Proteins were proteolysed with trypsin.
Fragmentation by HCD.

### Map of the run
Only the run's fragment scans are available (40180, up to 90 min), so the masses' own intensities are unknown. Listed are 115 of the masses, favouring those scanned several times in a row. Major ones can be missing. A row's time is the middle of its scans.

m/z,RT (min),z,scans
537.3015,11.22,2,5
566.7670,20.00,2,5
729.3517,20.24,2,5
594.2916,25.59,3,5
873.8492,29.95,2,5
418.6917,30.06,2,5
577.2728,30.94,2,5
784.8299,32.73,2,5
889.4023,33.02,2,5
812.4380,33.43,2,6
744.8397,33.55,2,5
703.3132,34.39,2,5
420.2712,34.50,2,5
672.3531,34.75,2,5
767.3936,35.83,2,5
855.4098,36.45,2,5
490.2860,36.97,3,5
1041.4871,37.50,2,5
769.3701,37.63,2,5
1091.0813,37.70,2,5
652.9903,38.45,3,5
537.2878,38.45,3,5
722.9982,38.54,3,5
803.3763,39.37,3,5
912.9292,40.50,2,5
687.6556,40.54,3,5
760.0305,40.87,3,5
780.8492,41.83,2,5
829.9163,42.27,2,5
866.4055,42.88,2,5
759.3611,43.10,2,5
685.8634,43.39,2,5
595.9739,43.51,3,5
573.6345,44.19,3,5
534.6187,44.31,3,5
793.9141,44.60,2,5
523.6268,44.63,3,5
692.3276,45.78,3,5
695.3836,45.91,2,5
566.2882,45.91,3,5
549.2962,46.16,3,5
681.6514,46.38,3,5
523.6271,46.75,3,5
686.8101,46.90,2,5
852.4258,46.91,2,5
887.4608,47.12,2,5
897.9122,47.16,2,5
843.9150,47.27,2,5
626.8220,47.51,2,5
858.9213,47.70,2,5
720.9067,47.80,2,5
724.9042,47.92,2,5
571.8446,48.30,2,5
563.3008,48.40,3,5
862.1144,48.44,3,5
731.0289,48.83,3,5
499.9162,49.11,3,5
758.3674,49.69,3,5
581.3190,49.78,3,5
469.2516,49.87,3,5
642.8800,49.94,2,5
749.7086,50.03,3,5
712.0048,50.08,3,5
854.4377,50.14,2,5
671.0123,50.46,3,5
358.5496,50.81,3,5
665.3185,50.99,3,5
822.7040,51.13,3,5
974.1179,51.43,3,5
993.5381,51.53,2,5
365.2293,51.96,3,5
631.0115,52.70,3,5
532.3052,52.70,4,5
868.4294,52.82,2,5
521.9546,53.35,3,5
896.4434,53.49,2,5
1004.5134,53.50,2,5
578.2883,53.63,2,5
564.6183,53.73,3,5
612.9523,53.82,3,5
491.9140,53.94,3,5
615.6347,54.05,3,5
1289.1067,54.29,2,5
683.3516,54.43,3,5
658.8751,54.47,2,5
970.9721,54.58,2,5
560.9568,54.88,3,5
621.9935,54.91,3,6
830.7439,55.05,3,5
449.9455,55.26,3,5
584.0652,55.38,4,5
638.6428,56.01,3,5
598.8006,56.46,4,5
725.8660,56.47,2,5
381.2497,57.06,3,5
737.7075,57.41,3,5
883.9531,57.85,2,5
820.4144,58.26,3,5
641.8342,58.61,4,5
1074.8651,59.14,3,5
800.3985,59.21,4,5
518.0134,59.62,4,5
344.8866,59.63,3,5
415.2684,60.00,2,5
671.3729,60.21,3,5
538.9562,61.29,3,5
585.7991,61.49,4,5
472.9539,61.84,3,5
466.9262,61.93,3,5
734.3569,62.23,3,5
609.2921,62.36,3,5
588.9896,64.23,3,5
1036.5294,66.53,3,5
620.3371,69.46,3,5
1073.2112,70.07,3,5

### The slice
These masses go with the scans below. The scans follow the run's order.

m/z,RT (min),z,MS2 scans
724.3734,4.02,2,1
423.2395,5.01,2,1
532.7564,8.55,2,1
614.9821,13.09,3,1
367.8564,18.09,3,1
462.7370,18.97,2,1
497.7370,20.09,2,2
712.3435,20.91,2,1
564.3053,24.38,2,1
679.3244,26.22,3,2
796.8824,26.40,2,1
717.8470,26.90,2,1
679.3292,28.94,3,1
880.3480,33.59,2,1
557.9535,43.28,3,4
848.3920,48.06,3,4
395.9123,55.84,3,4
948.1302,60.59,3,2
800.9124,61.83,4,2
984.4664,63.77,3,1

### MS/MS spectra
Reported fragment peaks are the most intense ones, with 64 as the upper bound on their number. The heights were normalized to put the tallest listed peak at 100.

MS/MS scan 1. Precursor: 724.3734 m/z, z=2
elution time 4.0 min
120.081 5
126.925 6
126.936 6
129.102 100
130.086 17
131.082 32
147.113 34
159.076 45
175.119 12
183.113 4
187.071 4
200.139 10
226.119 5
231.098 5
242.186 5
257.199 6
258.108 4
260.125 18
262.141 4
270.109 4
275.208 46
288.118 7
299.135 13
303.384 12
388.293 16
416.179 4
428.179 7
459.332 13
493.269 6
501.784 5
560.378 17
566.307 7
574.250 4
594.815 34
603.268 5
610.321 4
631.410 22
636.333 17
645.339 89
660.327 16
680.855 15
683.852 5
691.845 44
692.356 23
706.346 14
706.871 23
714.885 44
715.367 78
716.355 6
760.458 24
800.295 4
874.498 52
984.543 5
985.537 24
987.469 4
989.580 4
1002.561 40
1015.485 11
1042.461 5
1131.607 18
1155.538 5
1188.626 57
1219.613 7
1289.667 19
Fragment annotation: y1 147.113 | y2 275.208 | y3 388.293 | y4 459.332 | y5 560.378 | y6 631.410 | y7 760.458 | y8 874.498 | y9 1002.561 | y9 2+ 501.784 | y10 1131.607 | y10 2+ 566.307 | y11 1188.626 | y11 2+ 594.815 | y12 1289.667 | y12 2+ 645.339 | y13 2+ 680.855 | b2 159.076 | b3 260.125 | b6 574.250 | y1-H2O 129.102 | y1-NH3 130.086 | y2-H2O 257.199 | y9-H2O 984.543 | y9-NH3 985.537 | y9-NH3 2+ 493.269 | y12-H2O 2+ 636.333 | b4-H2O 299.135 | b5-H2O 428.179 | b8-NH3 800.295 | b11-H2O 1042.461 | b12-H2O 1155.538 | a2 131.082 | parent-H2O 2+ 715.367 | GE internal 187.071 | IK internal 242.186 | EQ internal 258.108 | TGE-H2O internal 270.109 | TGE internal 288.118 | TGEQ internal 416.179
Peptide call: SATGEQNEATAIKK 99%

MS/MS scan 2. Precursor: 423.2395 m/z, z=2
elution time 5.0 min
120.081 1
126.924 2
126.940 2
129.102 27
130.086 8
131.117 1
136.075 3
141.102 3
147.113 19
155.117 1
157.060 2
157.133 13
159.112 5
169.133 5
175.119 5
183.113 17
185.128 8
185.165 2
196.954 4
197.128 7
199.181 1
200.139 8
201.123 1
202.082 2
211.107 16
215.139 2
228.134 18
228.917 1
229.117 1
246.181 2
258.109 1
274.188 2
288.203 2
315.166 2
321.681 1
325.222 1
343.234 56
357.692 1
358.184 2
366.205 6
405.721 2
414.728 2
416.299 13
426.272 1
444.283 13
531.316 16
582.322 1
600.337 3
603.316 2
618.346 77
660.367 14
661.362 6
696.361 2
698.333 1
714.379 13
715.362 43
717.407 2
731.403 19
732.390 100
Fragment annotation: y1 147.113 | y2 246.181 | y3 343.234 | y4 444.283 | y5 531.316 | y6 618.346 | y7 732.390 | b2 228.134 | b3 315.166 | y1-H2O 129.102 | y1-NH3 130.086 | y3-H2O 325.222 | y4-H2O 426.272 | y6-H2O 600.337 | y7-H2O 714.379 | y7-NH3 715.362 | y7-H2O 2+ 357.692 | y7-NH3 2+ 358.184 | b2-NH3 211.107 | a2 200.139 | parent-NH3 2+ 414.728 | PV-CO internal 169.133 | PV internal 197.128 | NS internal 202.082
Peptide call: INSSTPVK 99%

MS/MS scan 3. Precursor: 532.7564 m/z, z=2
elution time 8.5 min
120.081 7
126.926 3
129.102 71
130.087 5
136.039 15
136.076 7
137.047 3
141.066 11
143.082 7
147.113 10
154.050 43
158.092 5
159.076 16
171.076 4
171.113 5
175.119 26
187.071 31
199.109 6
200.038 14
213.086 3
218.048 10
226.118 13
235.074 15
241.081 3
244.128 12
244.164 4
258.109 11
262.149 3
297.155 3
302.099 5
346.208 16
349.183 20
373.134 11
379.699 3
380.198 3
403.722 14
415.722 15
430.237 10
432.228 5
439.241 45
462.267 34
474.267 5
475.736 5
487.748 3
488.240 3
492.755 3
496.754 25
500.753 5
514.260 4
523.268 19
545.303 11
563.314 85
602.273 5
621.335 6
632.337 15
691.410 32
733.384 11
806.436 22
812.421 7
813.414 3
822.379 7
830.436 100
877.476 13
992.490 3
Fragment annotation: y1 175.119 | y4 474.267 | y5 545.303 | y6 632.337 | y7 733.384 | y8 830.436 | y8 2+ 415.722 | b2 235.074 | y1-NH3 158.092 | y8-H2O 812.421 | y8-NH3 813.414 | b2-CH4SO 171.076 | parent-CH4SO 2+ 500.753
Peptide call: SM[+15.9949]PTSAAIDR 99%

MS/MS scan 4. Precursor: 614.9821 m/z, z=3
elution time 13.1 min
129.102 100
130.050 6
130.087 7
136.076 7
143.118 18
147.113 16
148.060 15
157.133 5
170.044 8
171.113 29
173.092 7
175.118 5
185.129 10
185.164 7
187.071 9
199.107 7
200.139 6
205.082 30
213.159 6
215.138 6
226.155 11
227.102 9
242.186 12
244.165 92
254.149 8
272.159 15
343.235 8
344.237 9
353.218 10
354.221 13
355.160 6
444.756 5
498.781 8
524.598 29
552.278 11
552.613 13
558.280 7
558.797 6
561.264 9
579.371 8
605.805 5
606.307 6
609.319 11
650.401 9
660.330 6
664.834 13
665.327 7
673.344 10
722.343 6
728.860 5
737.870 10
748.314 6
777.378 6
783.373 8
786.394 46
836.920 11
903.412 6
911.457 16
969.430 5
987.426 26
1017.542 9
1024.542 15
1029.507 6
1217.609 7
Fragment annotation: y1 147.113 | y4 579.371 | y5 650.401 | y7 2+ 444.756 | y8 1017.542 | y10 1217.609 | y10 2+ 609.319 | y11 2+ 673.344 | y12 2+ 737.870 | y13 2+ 786.394 | y13 3+ 524.598 | y14 2+ 836.920 | y14 3+ 558.280 | b2 171.113 | b3 272.159 | y1-H2O 129.102 | y1-NH3 130.087 | y3-NH3 2+ 200.139 | y11-NH3 2+ 664.834 | y12-H2O 2+ 728.860 | y13-H2O 2+ 777.378 | b3-H2O 254.149 | a2 143.118 | a3 244.165 | AT internal 173.092 | TP internal 199.107 | PE internal 227.102 | PEQ internal 355.160 | Imm-Y 136.076
Peptide call: VATPEQAEETHAYIRK 99%

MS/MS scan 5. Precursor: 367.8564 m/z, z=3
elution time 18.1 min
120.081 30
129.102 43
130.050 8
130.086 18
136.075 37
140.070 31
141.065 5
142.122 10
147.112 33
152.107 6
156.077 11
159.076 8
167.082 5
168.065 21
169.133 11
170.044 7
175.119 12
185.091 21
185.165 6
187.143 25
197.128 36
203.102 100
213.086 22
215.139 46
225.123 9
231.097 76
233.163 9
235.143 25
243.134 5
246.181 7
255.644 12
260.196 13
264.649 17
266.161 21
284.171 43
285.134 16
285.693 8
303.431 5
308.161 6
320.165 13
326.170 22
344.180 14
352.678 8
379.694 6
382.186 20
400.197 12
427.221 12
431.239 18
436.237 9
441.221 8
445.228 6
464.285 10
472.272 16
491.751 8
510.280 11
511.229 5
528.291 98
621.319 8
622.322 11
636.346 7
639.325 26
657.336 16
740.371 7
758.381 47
Fragment annotation: y1 147.112 | y2 284.171 | y3 431.239 | y4 528.291 | y4 2+ 264.649 | y5 657.336 | y6 758.381 | y6 2+ 379.694 | y7 2+ 436.237 | b2 231.097 | b3 344.180 | b4 445.228 | y1-H2O 129.102 | y1-NH3 130.086 | y2-H2O 266.161 | y4-H2O 510.280 | y5-H2O 639.325 | y5-H2O 2+ 320.165 | y6-H2O 740.371 | y8-H2O 2+ 491.751 | b2-H2O 213.086 | b3-H2O 326.170 | b4-H2O 427.221 | a2 203.102 | LT-CO internal 187.143 | LT-H2O internal 197.128 | LT internal 215.139 | EL-H2O internal 225.123 | EL internal 243.134 | FH internal 285.134 | PFH internal 382.186 | EPFH internal 511.229 | Imm-F 120.081
Peptide call: TELTEPFHK 99%

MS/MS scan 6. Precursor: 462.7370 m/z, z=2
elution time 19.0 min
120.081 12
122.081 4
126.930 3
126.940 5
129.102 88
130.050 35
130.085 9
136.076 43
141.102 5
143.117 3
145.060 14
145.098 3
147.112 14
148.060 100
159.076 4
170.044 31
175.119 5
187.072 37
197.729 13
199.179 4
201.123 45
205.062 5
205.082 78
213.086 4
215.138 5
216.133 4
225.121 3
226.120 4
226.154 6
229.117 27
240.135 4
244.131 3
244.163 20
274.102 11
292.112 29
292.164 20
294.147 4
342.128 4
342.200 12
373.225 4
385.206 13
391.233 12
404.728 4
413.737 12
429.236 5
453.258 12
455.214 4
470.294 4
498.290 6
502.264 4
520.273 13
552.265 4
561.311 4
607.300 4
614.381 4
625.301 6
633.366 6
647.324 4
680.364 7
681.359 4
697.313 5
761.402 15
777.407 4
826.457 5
Fragment annotation: y1 148.060 | y2 205.082 | y3 292.112 | y7 761.402 | b2 292.164 | b3 391.233 | b4 520.273 | b7 777.407 | y1-H2O 130.050 | y2-H2O 187.072 | y3-H2O 274.102 | b3-H2O 373.225 | b4-H2O 502.264 | SG internal 145.060 | IS internal 201.123 | VE internal 229.117 | VEI internal 342.200 | VEIS internal 429.236 | KVEI internal 470.294 | Imm-Y 136.076
Peptide call: YKVEISGE 99%

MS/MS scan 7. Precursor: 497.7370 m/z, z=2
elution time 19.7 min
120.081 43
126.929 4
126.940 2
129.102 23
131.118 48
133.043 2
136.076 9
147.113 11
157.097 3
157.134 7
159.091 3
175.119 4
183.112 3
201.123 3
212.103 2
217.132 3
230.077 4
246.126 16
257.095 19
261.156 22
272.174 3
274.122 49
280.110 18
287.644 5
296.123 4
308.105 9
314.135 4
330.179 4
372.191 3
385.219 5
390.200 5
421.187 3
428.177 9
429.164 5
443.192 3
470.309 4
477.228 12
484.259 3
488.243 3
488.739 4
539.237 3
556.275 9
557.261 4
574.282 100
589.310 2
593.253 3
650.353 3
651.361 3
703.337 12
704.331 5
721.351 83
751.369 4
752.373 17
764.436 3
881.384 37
Fragment annotation: y1 147.113 | y2 261.156 | y3 390.200 | y4 477.228 | y5 574.282 | y5 2+ 287.644 | y6 721.351 | y7 881.384 | b2 274.122 | b3 421.187 | y1-H2O 129.102 | y3-H2O 372.191 | y5-H2O 556.275 | y5-NH3 557.261 | y6-H2O 703.337 | y6-NH3 704.331 | a2 246.126 | parent-H2O 2+ 488.739 | C[+57.0215]F-CO internal 280.110 | PSE-H2O internal 296.123 | C[+57.0215]F internal 308.105 | PSE internal 314.135 | PSEN internal 428.177 | Imm-F 120.081 | Imm-C(cam) 133.043
Peptide call: IC[+57.0215]FPSENK 99%

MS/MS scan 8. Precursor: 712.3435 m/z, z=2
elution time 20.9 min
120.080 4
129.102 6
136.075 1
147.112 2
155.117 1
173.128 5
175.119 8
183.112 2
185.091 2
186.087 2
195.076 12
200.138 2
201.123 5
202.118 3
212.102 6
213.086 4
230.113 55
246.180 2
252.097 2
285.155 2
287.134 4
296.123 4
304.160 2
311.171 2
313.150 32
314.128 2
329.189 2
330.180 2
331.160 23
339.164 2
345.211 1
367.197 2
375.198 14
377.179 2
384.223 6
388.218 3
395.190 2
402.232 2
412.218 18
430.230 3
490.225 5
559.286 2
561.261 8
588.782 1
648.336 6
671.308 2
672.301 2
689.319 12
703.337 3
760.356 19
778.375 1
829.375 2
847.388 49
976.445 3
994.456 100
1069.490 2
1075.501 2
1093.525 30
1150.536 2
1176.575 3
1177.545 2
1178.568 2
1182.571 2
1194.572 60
Fragment annotation: y1 175.119 | y2 304.160 | y3 375.198 | y4 490.225 | y5 561.261 | y6 689.319 | y7 760.356 | y8 847.388 | y9 994.456 | y10 1093.525 | y11 1194.572 | b2 230.113 | b3 331.160 | b4 430.230 | y2-NH3 287.134 | y6-H2O 671.308 | y8-H2O 829.375 | y9-H2O 976.445 | y11-NH3 1177.545 | y11-H2O 2+ 588.782 | b2-H2O 212.102 | b2-NH3 213.086 | b3-H2O 313.150 | b4-H2O 412.218 | b5-H2O 559.286 | a2 202.118 | a4 402.232 | parent-H2O 2+ 703.337 | TV-CO internal 173.128 | TV-H2O internal 183.112 | TV internal 201.123 | Imm-F 120.080
Peptide call: TQTVFSAQADAER 99%

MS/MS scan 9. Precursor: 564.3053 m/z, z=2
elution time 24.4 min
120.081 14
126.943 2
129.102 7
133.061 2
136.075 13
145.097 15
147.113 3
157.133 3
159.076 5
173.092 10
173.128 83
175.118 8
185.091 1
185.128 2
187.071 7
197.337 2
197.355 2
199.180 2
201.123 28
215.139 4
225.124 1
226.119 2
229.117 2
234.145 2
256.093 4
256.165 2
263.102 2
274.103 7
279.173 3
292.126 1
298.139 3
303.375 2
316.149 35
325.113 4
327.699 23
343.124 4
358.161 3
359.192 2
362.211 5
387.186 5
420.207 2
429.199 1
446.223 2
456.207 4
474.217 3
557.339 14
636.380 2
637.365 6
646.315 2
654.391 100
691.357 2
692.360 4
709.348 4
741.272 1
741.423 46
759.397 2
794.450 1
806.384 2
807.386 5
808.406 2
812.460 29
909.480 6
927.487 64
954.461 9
Fragment annotation: y1 175.118 | y5 557.339 | y5 2+ 279.173 | y6 654.391 | y6 2+ 327.699 | y7 741.423 | y8 812.460 | y9 927.487 | b2 201.123 | b3 316.149 | b4 387.186 | b5 474.217 | y6-H2O 636.380 | y6-NH3 637.365 | y7-H2O 2+ 362.211 | y8-H2O 794.450 | y9-H2O 909.480 | b3-H2O 298.139 | b5-H2O 456.207 | a2 173.128 | a4 359.192 | a5 446.223 | AT-CO internal 145.097 | AS internal 159.076 | AT internal 173.092 | SP internal 185.091 | DA internal 187.071 | TI internal 215.139 | LD internal 229.117 | DAS-H2O internal 256.093 | DAS internal 274.103
Peptide call: SLDASPPATIR 99%

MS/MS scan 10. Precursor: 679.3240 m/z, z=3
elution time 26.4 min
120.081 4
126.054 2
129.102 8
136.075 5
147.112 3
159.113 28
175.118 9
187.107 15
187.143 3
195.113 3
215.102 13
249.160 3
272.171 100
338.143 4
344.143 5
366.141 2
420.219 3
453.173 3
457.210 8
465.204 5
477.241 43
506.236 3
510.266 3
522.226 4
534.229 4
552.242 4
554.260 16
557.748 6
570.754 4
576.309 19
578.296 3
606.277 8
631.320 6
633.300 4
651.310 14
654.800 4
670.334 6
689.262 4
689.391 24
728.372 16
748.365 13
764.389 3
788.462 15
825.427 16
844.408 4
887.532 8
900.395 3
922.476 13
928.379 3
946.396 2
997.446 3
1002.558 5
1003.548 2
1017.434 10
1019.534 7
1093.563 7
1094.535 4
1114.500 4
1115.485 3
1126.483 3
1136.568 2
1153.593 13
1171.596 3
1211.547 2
Fragment annotation: y1 175.118 | y2 272.171 | y5 631.320 | y6 728.372 | y7 825.427 | y8 922.476 | y9 1019.534 | y9 2+ 510.266 | b2 215.102 | b3 344.143 | b6 689.262 | b8 946.396 | b9 1017.434 | b10 1114.500 | b10 2+ 557.748 | b11 1211.547 | b11 2+ 606.277 | b12 2+ 654.800 | b8-H2O 928.379 | a2 187.107 | PP internal 195.113 | PPFD internal 457.210 | PPPFD internal 554.260 | PPPPFD internal 651.310 | Imm-F 120.081
Peptide call: AE[+14.0157]ESEEKEAPPPPPFDPR 85%

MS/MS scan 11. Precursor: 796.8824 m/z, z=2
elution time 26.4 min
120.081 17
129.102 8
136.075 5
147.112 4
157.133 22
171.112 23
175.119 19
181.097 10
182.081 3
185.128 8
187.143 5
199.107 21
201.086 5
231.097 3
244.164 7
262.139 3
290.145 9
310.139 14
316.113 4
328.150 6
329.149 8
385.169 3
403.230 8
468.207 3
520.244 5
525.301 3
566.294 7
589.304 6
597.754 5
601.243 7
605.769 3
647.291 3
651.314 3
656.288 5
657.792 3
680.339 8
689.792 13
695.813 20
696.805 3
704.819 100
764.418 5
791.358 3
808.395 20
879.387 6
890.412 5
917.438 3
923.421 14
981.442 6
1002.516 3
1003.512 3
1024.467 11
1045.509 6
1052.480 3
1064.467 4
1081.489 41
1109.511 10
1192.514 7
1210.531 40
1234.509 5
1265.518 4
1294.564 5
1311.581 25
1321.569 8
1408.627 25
Fragment annotation: y1 175.119 | y2 290.145 | y3 403.230 | y4 566.294 | y5 680.339 | y6 808.395 | y7 923.421 | y8 1024.467 | y9 1081.489 | y10 1210.531 | y10 2+ 605.769 | y11 1311.581 | y11 2+ 656.288 | y12 1408.627 | y12 2+ 704.819 | b2 185.128 | y9-NH3 1064.467 | y10-H2O 1192.514 | y11-NH3 1294.564 | y11-H2O 2+ 647.291 | y12-H2O 2+ 695.813 | a2 157.133 | PT-CO internal 171.112 | PT-H2O internal 181.097 | PT internal 199.107 | TE internal 231.097 | PTE-H2O internal 310.139 | PTE internal 328.150 | PTEG internal 385.169 | PTEGTD internal 601.243 | Imm-Y 136.075
Peptide call: AIPTEGTDQNYIDR 99%

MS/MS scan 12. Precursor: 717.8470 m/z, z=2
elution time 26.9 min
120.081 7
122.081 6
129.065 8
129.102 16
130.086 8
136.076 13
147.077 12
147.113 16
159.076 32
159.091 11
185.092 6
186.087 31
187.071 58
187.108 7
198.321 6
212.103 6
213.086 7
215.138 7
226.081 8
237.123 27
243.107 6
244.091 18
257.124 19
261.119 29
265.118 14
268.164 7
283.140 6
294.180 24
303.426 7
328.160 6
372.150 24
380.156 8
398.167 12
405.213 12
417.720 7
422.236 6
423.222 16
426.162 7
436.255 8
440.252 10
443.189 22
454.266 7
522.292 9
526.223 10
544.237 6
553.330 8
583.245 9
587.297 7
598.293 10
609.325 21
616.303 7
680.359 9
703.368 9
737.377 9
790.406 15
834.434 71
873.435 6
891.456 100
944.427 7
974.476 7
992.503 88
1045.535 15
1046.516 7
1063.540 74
Fragment annotation: y1 147.113 | y2 294.180 | y3 423.222 | y4 522.292 | y5 609.325 | y6 680.359 | y7 737.377 | y8 834.434 | y8 2+ 417.720 | y9 891.456 | y10 992.503 | y11 1063.540 | b2 187.071 | b3 244.091 | b4 372.150 | b5 443.189 | b6 544.237 | y1-H2O 129.102 | y1-NH3 130.086 | y3-H2O 405.213 | y11-H2O 1045.535 | y11-NH3 1046.516 | y12-H2O 2+ 587.297 | y13-NH3 2+ 616.303 | b3-H2O 226.081 | b5-NH3 426.162 | b6-H2O 526.223 | b7-H2O 583.245 | a2 159.076 | AG internal 129.065 | GQ internal 186.087 | SV internal 187.108 | GPG internal 212.103 | AGQ internal 257.124 | GPGA internal 283.140 | AGQA internal 328.160 | Imm-F 120.081
Peptide call: DAGQATGPGASVEFK 99%

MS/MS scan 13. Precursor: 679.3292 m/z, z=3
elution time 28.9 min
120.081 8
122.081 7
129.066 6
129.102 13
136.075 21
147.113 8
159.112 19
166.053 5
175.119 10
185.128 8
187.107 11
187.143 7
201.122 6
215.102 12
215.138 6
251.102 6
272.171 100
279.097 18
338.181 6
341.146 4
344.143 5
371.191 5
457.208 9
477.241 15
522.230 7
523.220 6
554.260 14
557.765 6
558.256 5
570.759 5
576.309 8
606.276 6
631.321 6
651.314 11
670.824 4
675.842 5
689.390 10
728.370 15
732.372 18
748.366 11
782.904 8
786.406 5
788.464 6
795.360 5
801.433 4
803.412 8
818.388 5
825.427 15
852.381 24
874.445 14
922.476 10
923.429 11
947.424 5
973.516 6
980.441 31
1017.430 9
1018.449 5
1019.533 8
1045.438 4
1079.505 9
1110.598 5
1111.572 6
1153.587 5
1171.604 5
Same precursor as scan 10, but 3 min later. Recurring here: scan 10's b11 2+, y1, y2, y5, y6, y7, y8 and y9.
Fragment annotation: y1 175.119 | y2 272.171 | y5 631.321 | y6 728.370 | y7 825.427 | y8 922.476 | y9 1019.533 | y14 2+ 803.412 | b2 215.102 | b3 344.143 | b9 1017.430 | b11 2+ 606.276 | a2 187.107 | PPFD internal 457.208 | PPPFD internal 554.260 | PPPPFD internal 651.314 | Imm-F 120.081
Peptide call: AE[+14.0157]ESEEKEAPPPPPFDPR 80%

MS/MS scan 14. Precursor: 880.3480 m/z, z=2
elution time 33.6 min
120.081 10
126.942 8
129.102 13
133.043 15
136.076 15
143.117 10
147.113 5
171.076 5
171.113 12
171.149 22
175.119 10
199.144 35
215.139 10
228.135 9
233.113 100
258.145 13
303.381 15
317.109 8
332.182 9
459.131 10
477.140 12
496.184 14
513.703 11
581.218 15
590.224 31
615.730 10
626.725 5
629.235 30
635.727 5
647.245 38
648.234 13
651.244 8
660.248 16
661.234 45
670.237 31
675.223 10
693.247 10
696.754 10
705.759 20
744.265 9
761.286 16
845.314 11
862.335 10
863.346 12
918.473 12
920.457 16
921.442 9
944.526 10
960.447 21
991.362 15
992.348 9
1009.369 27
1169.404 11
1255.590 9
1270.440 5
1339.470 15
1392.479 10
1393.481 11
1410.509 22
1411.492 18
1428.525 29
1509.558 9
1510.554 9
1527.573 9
Fragment annotation: y2 233.113 | y3 332.182 | b4 317.109 | b5 477.140 | b7 647.245 | b8 761.286 | b9 862.335 | b10 1009.369 | b11 1169.404 | b12 1270.440 | b14 1428.525 | b15 1527.573 | b5-H2O 459.131 | b7-H2O 629.235 | b8-NH3 744.265 | b9-NH3 845.314 | b10-H2O 991.362 | b10-NH3 992.348 | b13-H2O 1339.470 | b14-H2O 1410.509 | b14-NH3 1411.492 | b15-NH3 1510.554 | GL-CO internal 143.117 | GL internal 171.113 | VV-CO internal 171.149 | VV internal 199.144 | LN internal 228.135 | SAV internal 258.145 | Imm-C(cam) 133.043
Peptide call: GDGSC[+57.0215]GLNTM[+15.9949]C[+57.0215]TSAVVD 99%

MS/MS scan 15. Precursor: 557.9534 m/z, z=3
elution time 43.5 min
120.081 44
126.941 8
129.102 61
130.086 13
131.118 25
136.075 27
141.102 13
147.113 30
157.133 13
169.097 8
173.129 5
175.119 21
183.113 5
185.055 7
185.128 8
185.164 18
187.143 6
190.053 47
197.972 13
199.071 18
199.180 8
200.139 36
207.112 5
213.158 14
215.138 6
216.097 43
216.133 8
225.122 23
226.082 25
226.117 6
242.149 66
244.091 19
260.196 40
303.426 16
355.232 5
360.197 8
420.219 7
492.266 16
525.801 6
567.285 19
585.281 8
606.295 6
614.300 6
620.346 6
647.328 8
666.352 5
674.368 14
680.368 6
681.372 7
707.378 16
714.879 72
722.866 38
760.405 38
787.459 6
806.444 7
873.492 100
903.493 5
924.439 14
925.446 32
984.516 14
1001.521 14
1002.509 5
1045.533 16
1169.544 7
Fragment annotation: y1 147.113 | y2 260.196 | y6 674.368 | y7 787.459 | y9 1045.533 | y12 2+ 666.352 | y13 2+ 714.879 | b2 244.091 | y1-H2O 129.102 | y1-NH3 130.086 | b2-H2O 226.082 | a2 216.097
Peptide call: NEPASKEELDALDLK 99%

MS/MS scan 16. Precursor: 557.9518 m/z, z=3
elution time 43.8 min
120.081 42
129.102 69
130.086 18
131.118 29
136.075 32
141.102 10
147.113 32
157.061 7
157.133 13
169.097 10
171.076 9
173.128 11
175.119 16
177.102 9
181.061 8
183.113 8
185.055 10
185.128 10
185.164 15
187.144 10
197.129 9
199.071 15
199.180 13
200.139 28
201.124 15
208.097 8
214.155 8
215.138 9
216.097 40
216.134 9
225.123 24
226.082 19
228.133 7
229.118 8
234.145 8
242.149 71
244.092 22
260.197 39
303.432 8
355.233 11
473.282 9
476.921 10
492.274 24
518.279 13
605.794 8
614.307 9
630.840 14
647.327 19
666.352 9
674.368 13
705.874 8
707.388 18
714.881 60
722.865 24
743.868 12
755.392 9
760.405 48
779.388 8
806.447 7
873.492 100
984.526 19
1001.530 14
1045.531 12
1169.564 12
The same precursor as scan 15 and at about the same time. The peaks in common include that scan's b2, y1, y2, y6, y9, y12 2+ and y13 2+.
Fragment annotation: y1 147.113 | y2 260.197 | y6 674.368 | y9 1045.531 | y11 2+ 630.840 | y12 2+ 666.352 | y13 2+ 714.881 | y13 3+ 476.921 | b2 244.092 | y1-H2O 129.102 | y1-NH3 130.086 | y13-H2O 2+ 705.874 | b2-H2O 226.082 | a2 216.097
Peptide call: NEPASKEELDALDLK 99%

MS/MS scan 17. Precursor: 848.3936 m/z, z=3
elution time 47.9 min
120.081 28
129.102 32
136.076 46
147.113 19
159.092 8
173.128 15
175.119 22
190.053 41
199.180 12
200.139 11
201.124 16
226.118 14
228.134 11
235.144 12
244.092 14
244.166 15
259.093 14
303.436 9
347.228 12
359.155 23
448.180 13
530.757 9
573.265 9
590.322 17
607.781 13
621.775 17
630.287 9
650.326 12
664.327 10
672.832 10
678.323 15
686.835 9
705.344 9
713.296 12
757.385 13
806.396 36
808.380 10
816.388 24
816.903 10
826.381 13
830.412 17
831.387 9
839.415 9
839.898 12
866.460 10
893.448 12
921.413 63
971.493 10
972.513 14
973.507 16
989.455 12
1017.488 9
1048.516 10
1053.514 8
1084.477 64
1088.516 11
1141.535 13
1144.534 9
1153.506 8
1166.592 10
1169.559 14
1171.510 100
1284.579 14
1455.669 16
Fragment annotation: y1 147.113 | y3 347.228 | y5 590.322 | y6 705.344 | y7 806.396 | y8 921.413 | y9 1084.477 | y10 1171.510 | y11 1284.579 | y13 1455.669 | y18 2+ 1048.516 | b1 190.053 | b5 713.296 | b6 826.381 | b7 989.455 | b8 1088.516 | b9 2+ 573.265 | b10 2+ 630.287 | b11 2+ 686.835 | y1-H2O 129.102 | y10-H2O 1153.506 | y17-NH3 2+ 971.493 | b6-H2O 808.380 | b10-NH3 2+ 621.775 | b11-NH3 2+ 678.323 | LS-CO internal 173.128 | NL-CO internal 200.139 | LS internal 201.124 | NL internal 228.134 | NE internal 244.092 | EE internal 259.093 | Imm-Y 136.076
Peptide call: [+42.0106]-M[+15.9949]EEHKIYVGNLSYDTDNESLK 99%

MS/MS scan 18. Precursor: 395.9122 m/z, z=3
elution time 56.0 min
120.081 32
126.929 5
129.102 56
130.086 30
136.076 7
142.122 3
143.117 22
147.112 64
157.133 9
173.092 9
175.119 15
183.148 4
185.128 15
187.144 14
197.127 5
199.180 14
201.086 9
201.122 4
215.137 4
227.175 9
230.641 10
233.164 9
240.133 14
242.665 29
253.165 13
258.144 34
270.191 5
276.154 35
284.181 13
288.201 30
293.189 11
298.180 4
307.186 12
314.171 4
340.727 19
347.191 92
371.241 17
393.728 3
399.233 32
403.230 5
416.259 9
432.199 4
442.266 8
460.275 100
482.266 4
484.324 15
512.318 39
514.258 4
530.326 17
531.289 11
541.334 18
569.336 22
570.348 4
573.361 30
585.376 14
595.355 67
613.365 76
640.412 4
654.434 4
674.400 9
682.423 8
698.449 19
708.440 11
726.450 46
Fragment annotation: y1 147.112 | y2 276.154 | y3 347.191 | y4 460.275 | y4 2+ 230.641 | y5 573.361 | y6 674.400 | b2 270.191 | b3 399.233 | b4 512.318 | b5 613.365 | b5 2+ 307.186 | b6 726.450 | y1-H2O 129.102 | y1-NH3 130.086 | y2-H2O 258.144 | y4-H2O 442.266 | b2-NH3 253.165 | b5-H2O 595.355 | b5-H2O 2+ 298.180 | b6-H2O 708.440 | a3 371.241 | a4 484.324 | a6 698.449 | LA-CO internal 157.133 | AE-CO internal 173.092 | LA internal 185.128 | LT-CO internal 187.144 | LT-H2O internal 197.127 | LL-CO internal 199.180 | AE internal 201.086 | LT internal 215.137 | LL internal 227.175 | LAE internal 314.171
Peptide call: IRELTLLAEK 99%

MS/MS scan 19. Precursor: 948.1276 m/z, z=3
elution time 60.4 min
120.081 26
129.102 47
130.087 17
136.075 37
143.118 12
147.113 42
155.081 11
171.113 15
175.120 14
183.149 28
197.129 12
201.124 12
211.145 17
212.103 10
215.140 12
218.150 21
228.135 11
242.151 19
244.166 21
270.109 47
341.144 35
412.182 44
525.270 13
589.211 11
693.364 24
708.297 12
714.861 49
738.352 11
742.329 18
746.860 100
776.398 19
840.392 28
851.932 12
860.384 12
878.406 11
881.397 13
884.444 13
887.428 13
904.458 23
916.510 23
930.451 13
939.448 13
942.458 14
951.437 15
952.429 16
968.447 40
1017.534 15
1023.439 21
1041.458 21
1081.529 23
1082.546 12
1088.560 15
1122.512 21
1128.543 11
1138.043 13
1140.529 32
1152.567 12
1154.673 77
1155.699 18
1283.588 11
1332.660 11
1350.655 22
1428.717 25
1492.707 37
Fragment annotation: y1 147.113 | y2 218.150 | y6 693.364 | y7 840.392 | y8 968.447 | y9 1081.529 | y10 1152.567 | y14 1492.707 | y14 2+ 746.860 | y16 2+ 851.932 | b2 171.113 | b3 242.151 | b9 878.406 | b10 1041.458 | b11 1140.529 | b13 1350.655 | y1-H2O 129.102 | y1-NH3 130.087 | y2-NH3 201.124 | y7-CH4SO 776.398 | y7-NH3 2+ 412.182 | y8-CH4SO 904.458 | y8-NH3 951.437 | y9-CH4SO 1017.534 | y14-CH4SO 1428.717 | y14-CH4SO 2+ 714.861 | y14-NH3 2+ 738.352 | b9-H2O 860.384 | b10-H2O 1023.439 | b11-H2O 1122.512 | b13-H2O 1332.660 | a2 143.118 | parent-NH3 3+ 942.458 | PG internal 155.081 | PI-CO internal 183.149 | VP internal 197.129 | PI internal 211.145 | PGD internal 270.109 | PGDA internal 341.144 | PGDAAI internal 525.270 | Imm-Y 136.075
Peptide call: GIAATGYDEYVPIPGDAAIQM[+15.9949]SQM[+15.9949]LAK 99%

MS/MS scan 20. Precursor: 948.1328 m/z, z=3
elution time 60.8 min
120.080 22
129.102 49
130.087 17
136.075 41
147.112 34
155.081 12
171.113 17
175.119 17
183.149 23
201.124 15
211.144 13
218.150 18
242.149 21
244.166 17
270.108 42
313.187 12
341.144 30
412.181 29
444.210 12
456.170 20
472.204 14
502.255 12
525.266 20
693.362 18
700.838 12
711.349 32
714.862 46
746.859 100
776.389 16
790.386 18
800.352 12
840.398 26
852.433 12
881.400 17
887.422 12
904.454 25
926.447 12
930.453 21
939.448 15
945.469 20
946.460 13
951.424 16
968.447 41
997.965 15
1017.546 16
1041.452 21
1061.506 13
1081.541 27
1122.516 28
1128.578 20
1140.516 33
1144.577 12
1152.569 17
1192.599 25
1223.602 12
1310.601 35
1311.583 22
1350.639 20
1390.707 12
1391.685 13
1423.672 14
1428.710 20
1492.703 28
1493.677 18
The same precursor as scan 19 and at about the same time. Shared peaks include that scan's y2, y6, y7, y8, y9, y10, y14 and y14 2+.
Fragment annotation: y1 147.112 | y2 218.150 | y6 693.362 | y7 840.398 | y8 968.447 | y9 1081.541 | y10 1152.569 | y11 1223.602 | y14 1492.703 | y14 2+ 746.859 | b2 171.113 | b3 242.149 | b4 313.187 | b10 1041.452 | b11 1140.516 | b13 1350.639 | y1-H2O 129.102 | y1-NH3 130.087 | y2-NH3 201.124 | y7-NH3 2+ 412.181 | y8-CH4SO 904.454 | y8-NH3 951.424 | y14-CH4SO 1428.710 | y14-CH4SO 2+ 714.862 | b11-H2O 1122.516 | PG internal 155.081 | PI-CO internal 183.149 | PI internal 211.144 | PGD internal 270.108 | PGDA internal 341.144 | PGDAAI internal 525.266 | Imm-Y 136.075
Peptide call: GIAATGYDEYVPIPGDAAIQM[+15.9949]SQM[+15.9949]LAK 90%

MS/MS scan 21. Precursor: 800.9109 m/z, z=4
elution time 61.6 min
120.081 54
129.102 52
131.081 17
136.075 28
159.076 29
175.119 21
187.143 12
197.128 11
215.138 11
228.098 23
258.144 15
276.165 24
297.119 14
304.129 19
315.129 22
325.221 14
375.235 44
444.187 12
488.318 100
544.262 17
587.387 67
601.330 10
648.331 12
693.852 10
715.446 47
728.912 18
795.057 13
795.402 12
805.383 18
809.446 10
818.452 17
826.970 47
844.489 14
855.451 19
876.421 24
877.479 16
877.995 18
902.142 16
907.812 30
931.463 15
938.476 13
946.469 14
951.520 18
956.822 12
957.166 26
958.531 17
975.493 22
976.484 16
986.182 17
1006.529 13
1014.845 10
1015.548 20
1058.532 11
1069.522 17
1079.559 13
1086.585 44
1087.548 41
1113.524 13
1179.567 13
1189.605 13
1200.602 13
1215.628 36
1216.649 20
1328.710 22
Fragment annotation: y1 175.119 | y2 276.165 | y3 375.235 | y4 488.318 | y5 587.387 | y6 715.446 | y7 844.489 | y8 958.531 | y10 1086.585 | y11 1215.628 | y12 1328.710 | y13 2+ 728.912 | y15 2+ 826.970 | y16 2+ 877.479 | y24 3+ 907.812 | y25 3+ 956.822 | y27 3+ 1014.845 | b2 159.076 | y15-NH3 2+ 818.452 | y18-NH3 2+ 1006.529 | b3-H2O 228.098 | b4-H2O 315.129 | b21-NH3 2+ 1113.524 | a2 131.081 | PV internal 197.128 | KE internal 258.144 | PVK internal 325.221 | Imm-F 120.081 | Imm-Y 136.075
Peptide call: ASSSFSAYNKEQFTPVKLEGANEQVLVTR 99%

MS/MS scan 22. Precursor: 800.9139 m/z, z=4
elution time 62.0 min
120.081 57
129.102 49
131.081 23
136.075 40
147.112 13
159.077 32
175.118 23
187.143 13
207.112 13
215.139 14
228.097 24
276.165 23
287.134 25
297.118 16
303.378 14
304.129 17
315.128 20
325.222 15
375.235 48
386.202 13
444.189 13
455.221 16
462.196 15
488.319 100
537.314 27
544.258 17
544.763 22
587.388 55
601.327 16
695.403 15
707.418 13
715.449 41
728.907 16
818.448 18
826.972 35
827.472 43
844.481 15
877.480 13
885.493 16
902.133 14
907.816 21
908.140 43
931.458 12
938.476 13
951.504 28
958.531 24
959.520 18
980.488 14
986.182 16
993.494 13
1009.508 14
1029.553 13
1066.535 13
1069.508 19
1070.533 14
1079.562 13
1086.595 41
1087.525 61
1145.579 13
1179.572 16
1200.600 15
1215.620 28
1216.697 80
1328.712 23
The same precursor as scan 21 and at about the same time. Shared peaks include that scan's y8, y10, y11, y12, y13 2+, y15 2+, y16 2+ and y24 3+.
Fragment annotation: y1 175.118 | y2 276.165 | y3 375.235 | y4 488.319 | y5 587.388 | y6 715.449 | y7 844.481 | y8 958.531 | y9 1029.553 | y10 1086.595 | y11 1215.620 | y12 1328.712 | y13 2+ 728.907 | y15 2+ 826.972 | y16 2+ 877.480 | y19 2+ 1079.562 | y24 3+ 907.816 | b2 159.077 | b18 2+ 993.494 | b28 3+ 1009.508 | y7-NH3 827.472 | y15-NH3 2+ 818.448 | b3-H2O 228.097 | b4-H2O 315.128 | b5-H2O 462.196 | a2 131.081 | PVK internal 325.222 | KEQ internal 386.202 | Imm-F 120.081 | Imm-Y 136.075
Peptide call: ASSSFSAYNKEQFTPVKLEGANEQVLVTR 99%

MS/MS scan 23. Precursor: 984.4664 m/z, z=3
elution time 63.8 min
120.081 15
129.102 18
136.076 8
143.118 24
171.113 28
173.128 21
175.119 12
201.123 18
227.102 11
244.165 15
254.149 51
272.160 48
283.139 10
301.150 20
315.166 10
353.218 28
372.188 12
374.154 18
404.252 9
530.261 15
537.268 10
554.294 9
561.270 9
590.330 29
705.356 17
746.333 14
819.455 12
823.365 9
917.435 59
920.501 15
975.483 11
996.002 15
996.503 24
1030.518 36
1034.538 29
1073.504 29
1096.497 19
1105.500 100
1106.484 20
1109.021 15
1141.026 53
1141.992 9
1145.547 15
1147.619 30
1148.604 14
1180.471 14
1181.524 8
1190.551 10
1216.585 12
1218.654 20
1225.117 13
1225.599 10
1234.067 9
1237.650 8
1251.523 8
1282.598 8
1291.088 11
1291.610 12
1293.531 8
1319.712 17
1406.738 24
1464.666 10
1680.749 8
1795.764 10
Fragment annotation: y3 404.252 | y4 590.330 | y5 705.356 | y7 917.435 | y8 1030.518 | y9 1145.547 | y10 1216.585 | y12 1464.666 | y14 1680.749 | y15 1795.764 | y19 2+ 1105.500 | y20 2+ 1141.026 | y21 2+ 1190.551 | y22 2+ 1234.067 | y23 2+ 1291.088 | b2 171.113 | b3 272.160 | y1-H2O 129.102 | y19-CH4SO 2+ 1073.504 | y19-H2O 2+ 1096.497 | y20-CH4SO 2+ 1109.021 | b3-H2O 254.149 | b4-H2O 353.218 | b6-H2O 554.294 | a2 143.118 | a3 244.165 | TV-CO internal 173.128 | TV internal 201.123 | VNS-H2O internal 283.139 | VNS internal 301.150 | TVN internal 315.166 | NSVA internal 372.188 | PGFID internal 530.261 | Imm-F 120.081
Peptide call: GITVNSVAPGFIDTDM[+15.9949]TADLPDDWKEK 90%

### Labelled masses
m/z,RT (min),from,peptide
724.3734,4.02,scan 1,SATGEQNEATAIKK
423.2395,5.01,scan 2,INSSTPVK
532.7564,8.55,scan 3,SM[+15.9949]PTSAAIDR
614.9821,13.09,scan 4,VATPEQAEETHAYIRK
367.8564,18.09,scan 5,TELTEPFHK
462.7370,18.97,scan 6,YKVEISGE
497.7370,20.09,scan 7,IC[+57.0215]FPSENK
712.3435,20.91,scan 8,TQTVFSAQADAER
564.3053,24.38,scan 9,SLDASPPATIR
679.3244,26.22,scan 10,AE[+14.0157]ESEEKEAPPPPPFDPR
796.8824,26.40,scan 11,AIPTEGTDQNYIDR
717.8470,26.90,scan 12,DAGQATGPGASVEFK
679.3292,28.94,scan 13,AE[+14.0157]ESEEKEAPPPPPFDPR (uncertain)
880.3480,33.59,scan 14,GDGSC[+57.0215]GLNTM[+15.9949]C[+57.0215]TSAVVD
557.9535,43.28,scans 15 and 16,NEPASKEELDALDLK
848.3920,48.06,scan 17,[+42.0106]-M[+15.9949]EEHKIYVGNLSYDTDNESLK
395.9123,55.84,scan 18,IRELTLLAEK
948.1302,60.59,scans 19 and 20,GIAATGYDEYVPIPGDAAIQM[+15.9949]SQM[+15.9949]LAK
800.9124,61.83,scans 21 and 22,ASSSFSAYNKEQFTPVKLEGANEQVLVTR
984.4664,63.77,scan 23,GITVNSVAPGFIDTDM[+15.9949]TADLPDDWKEK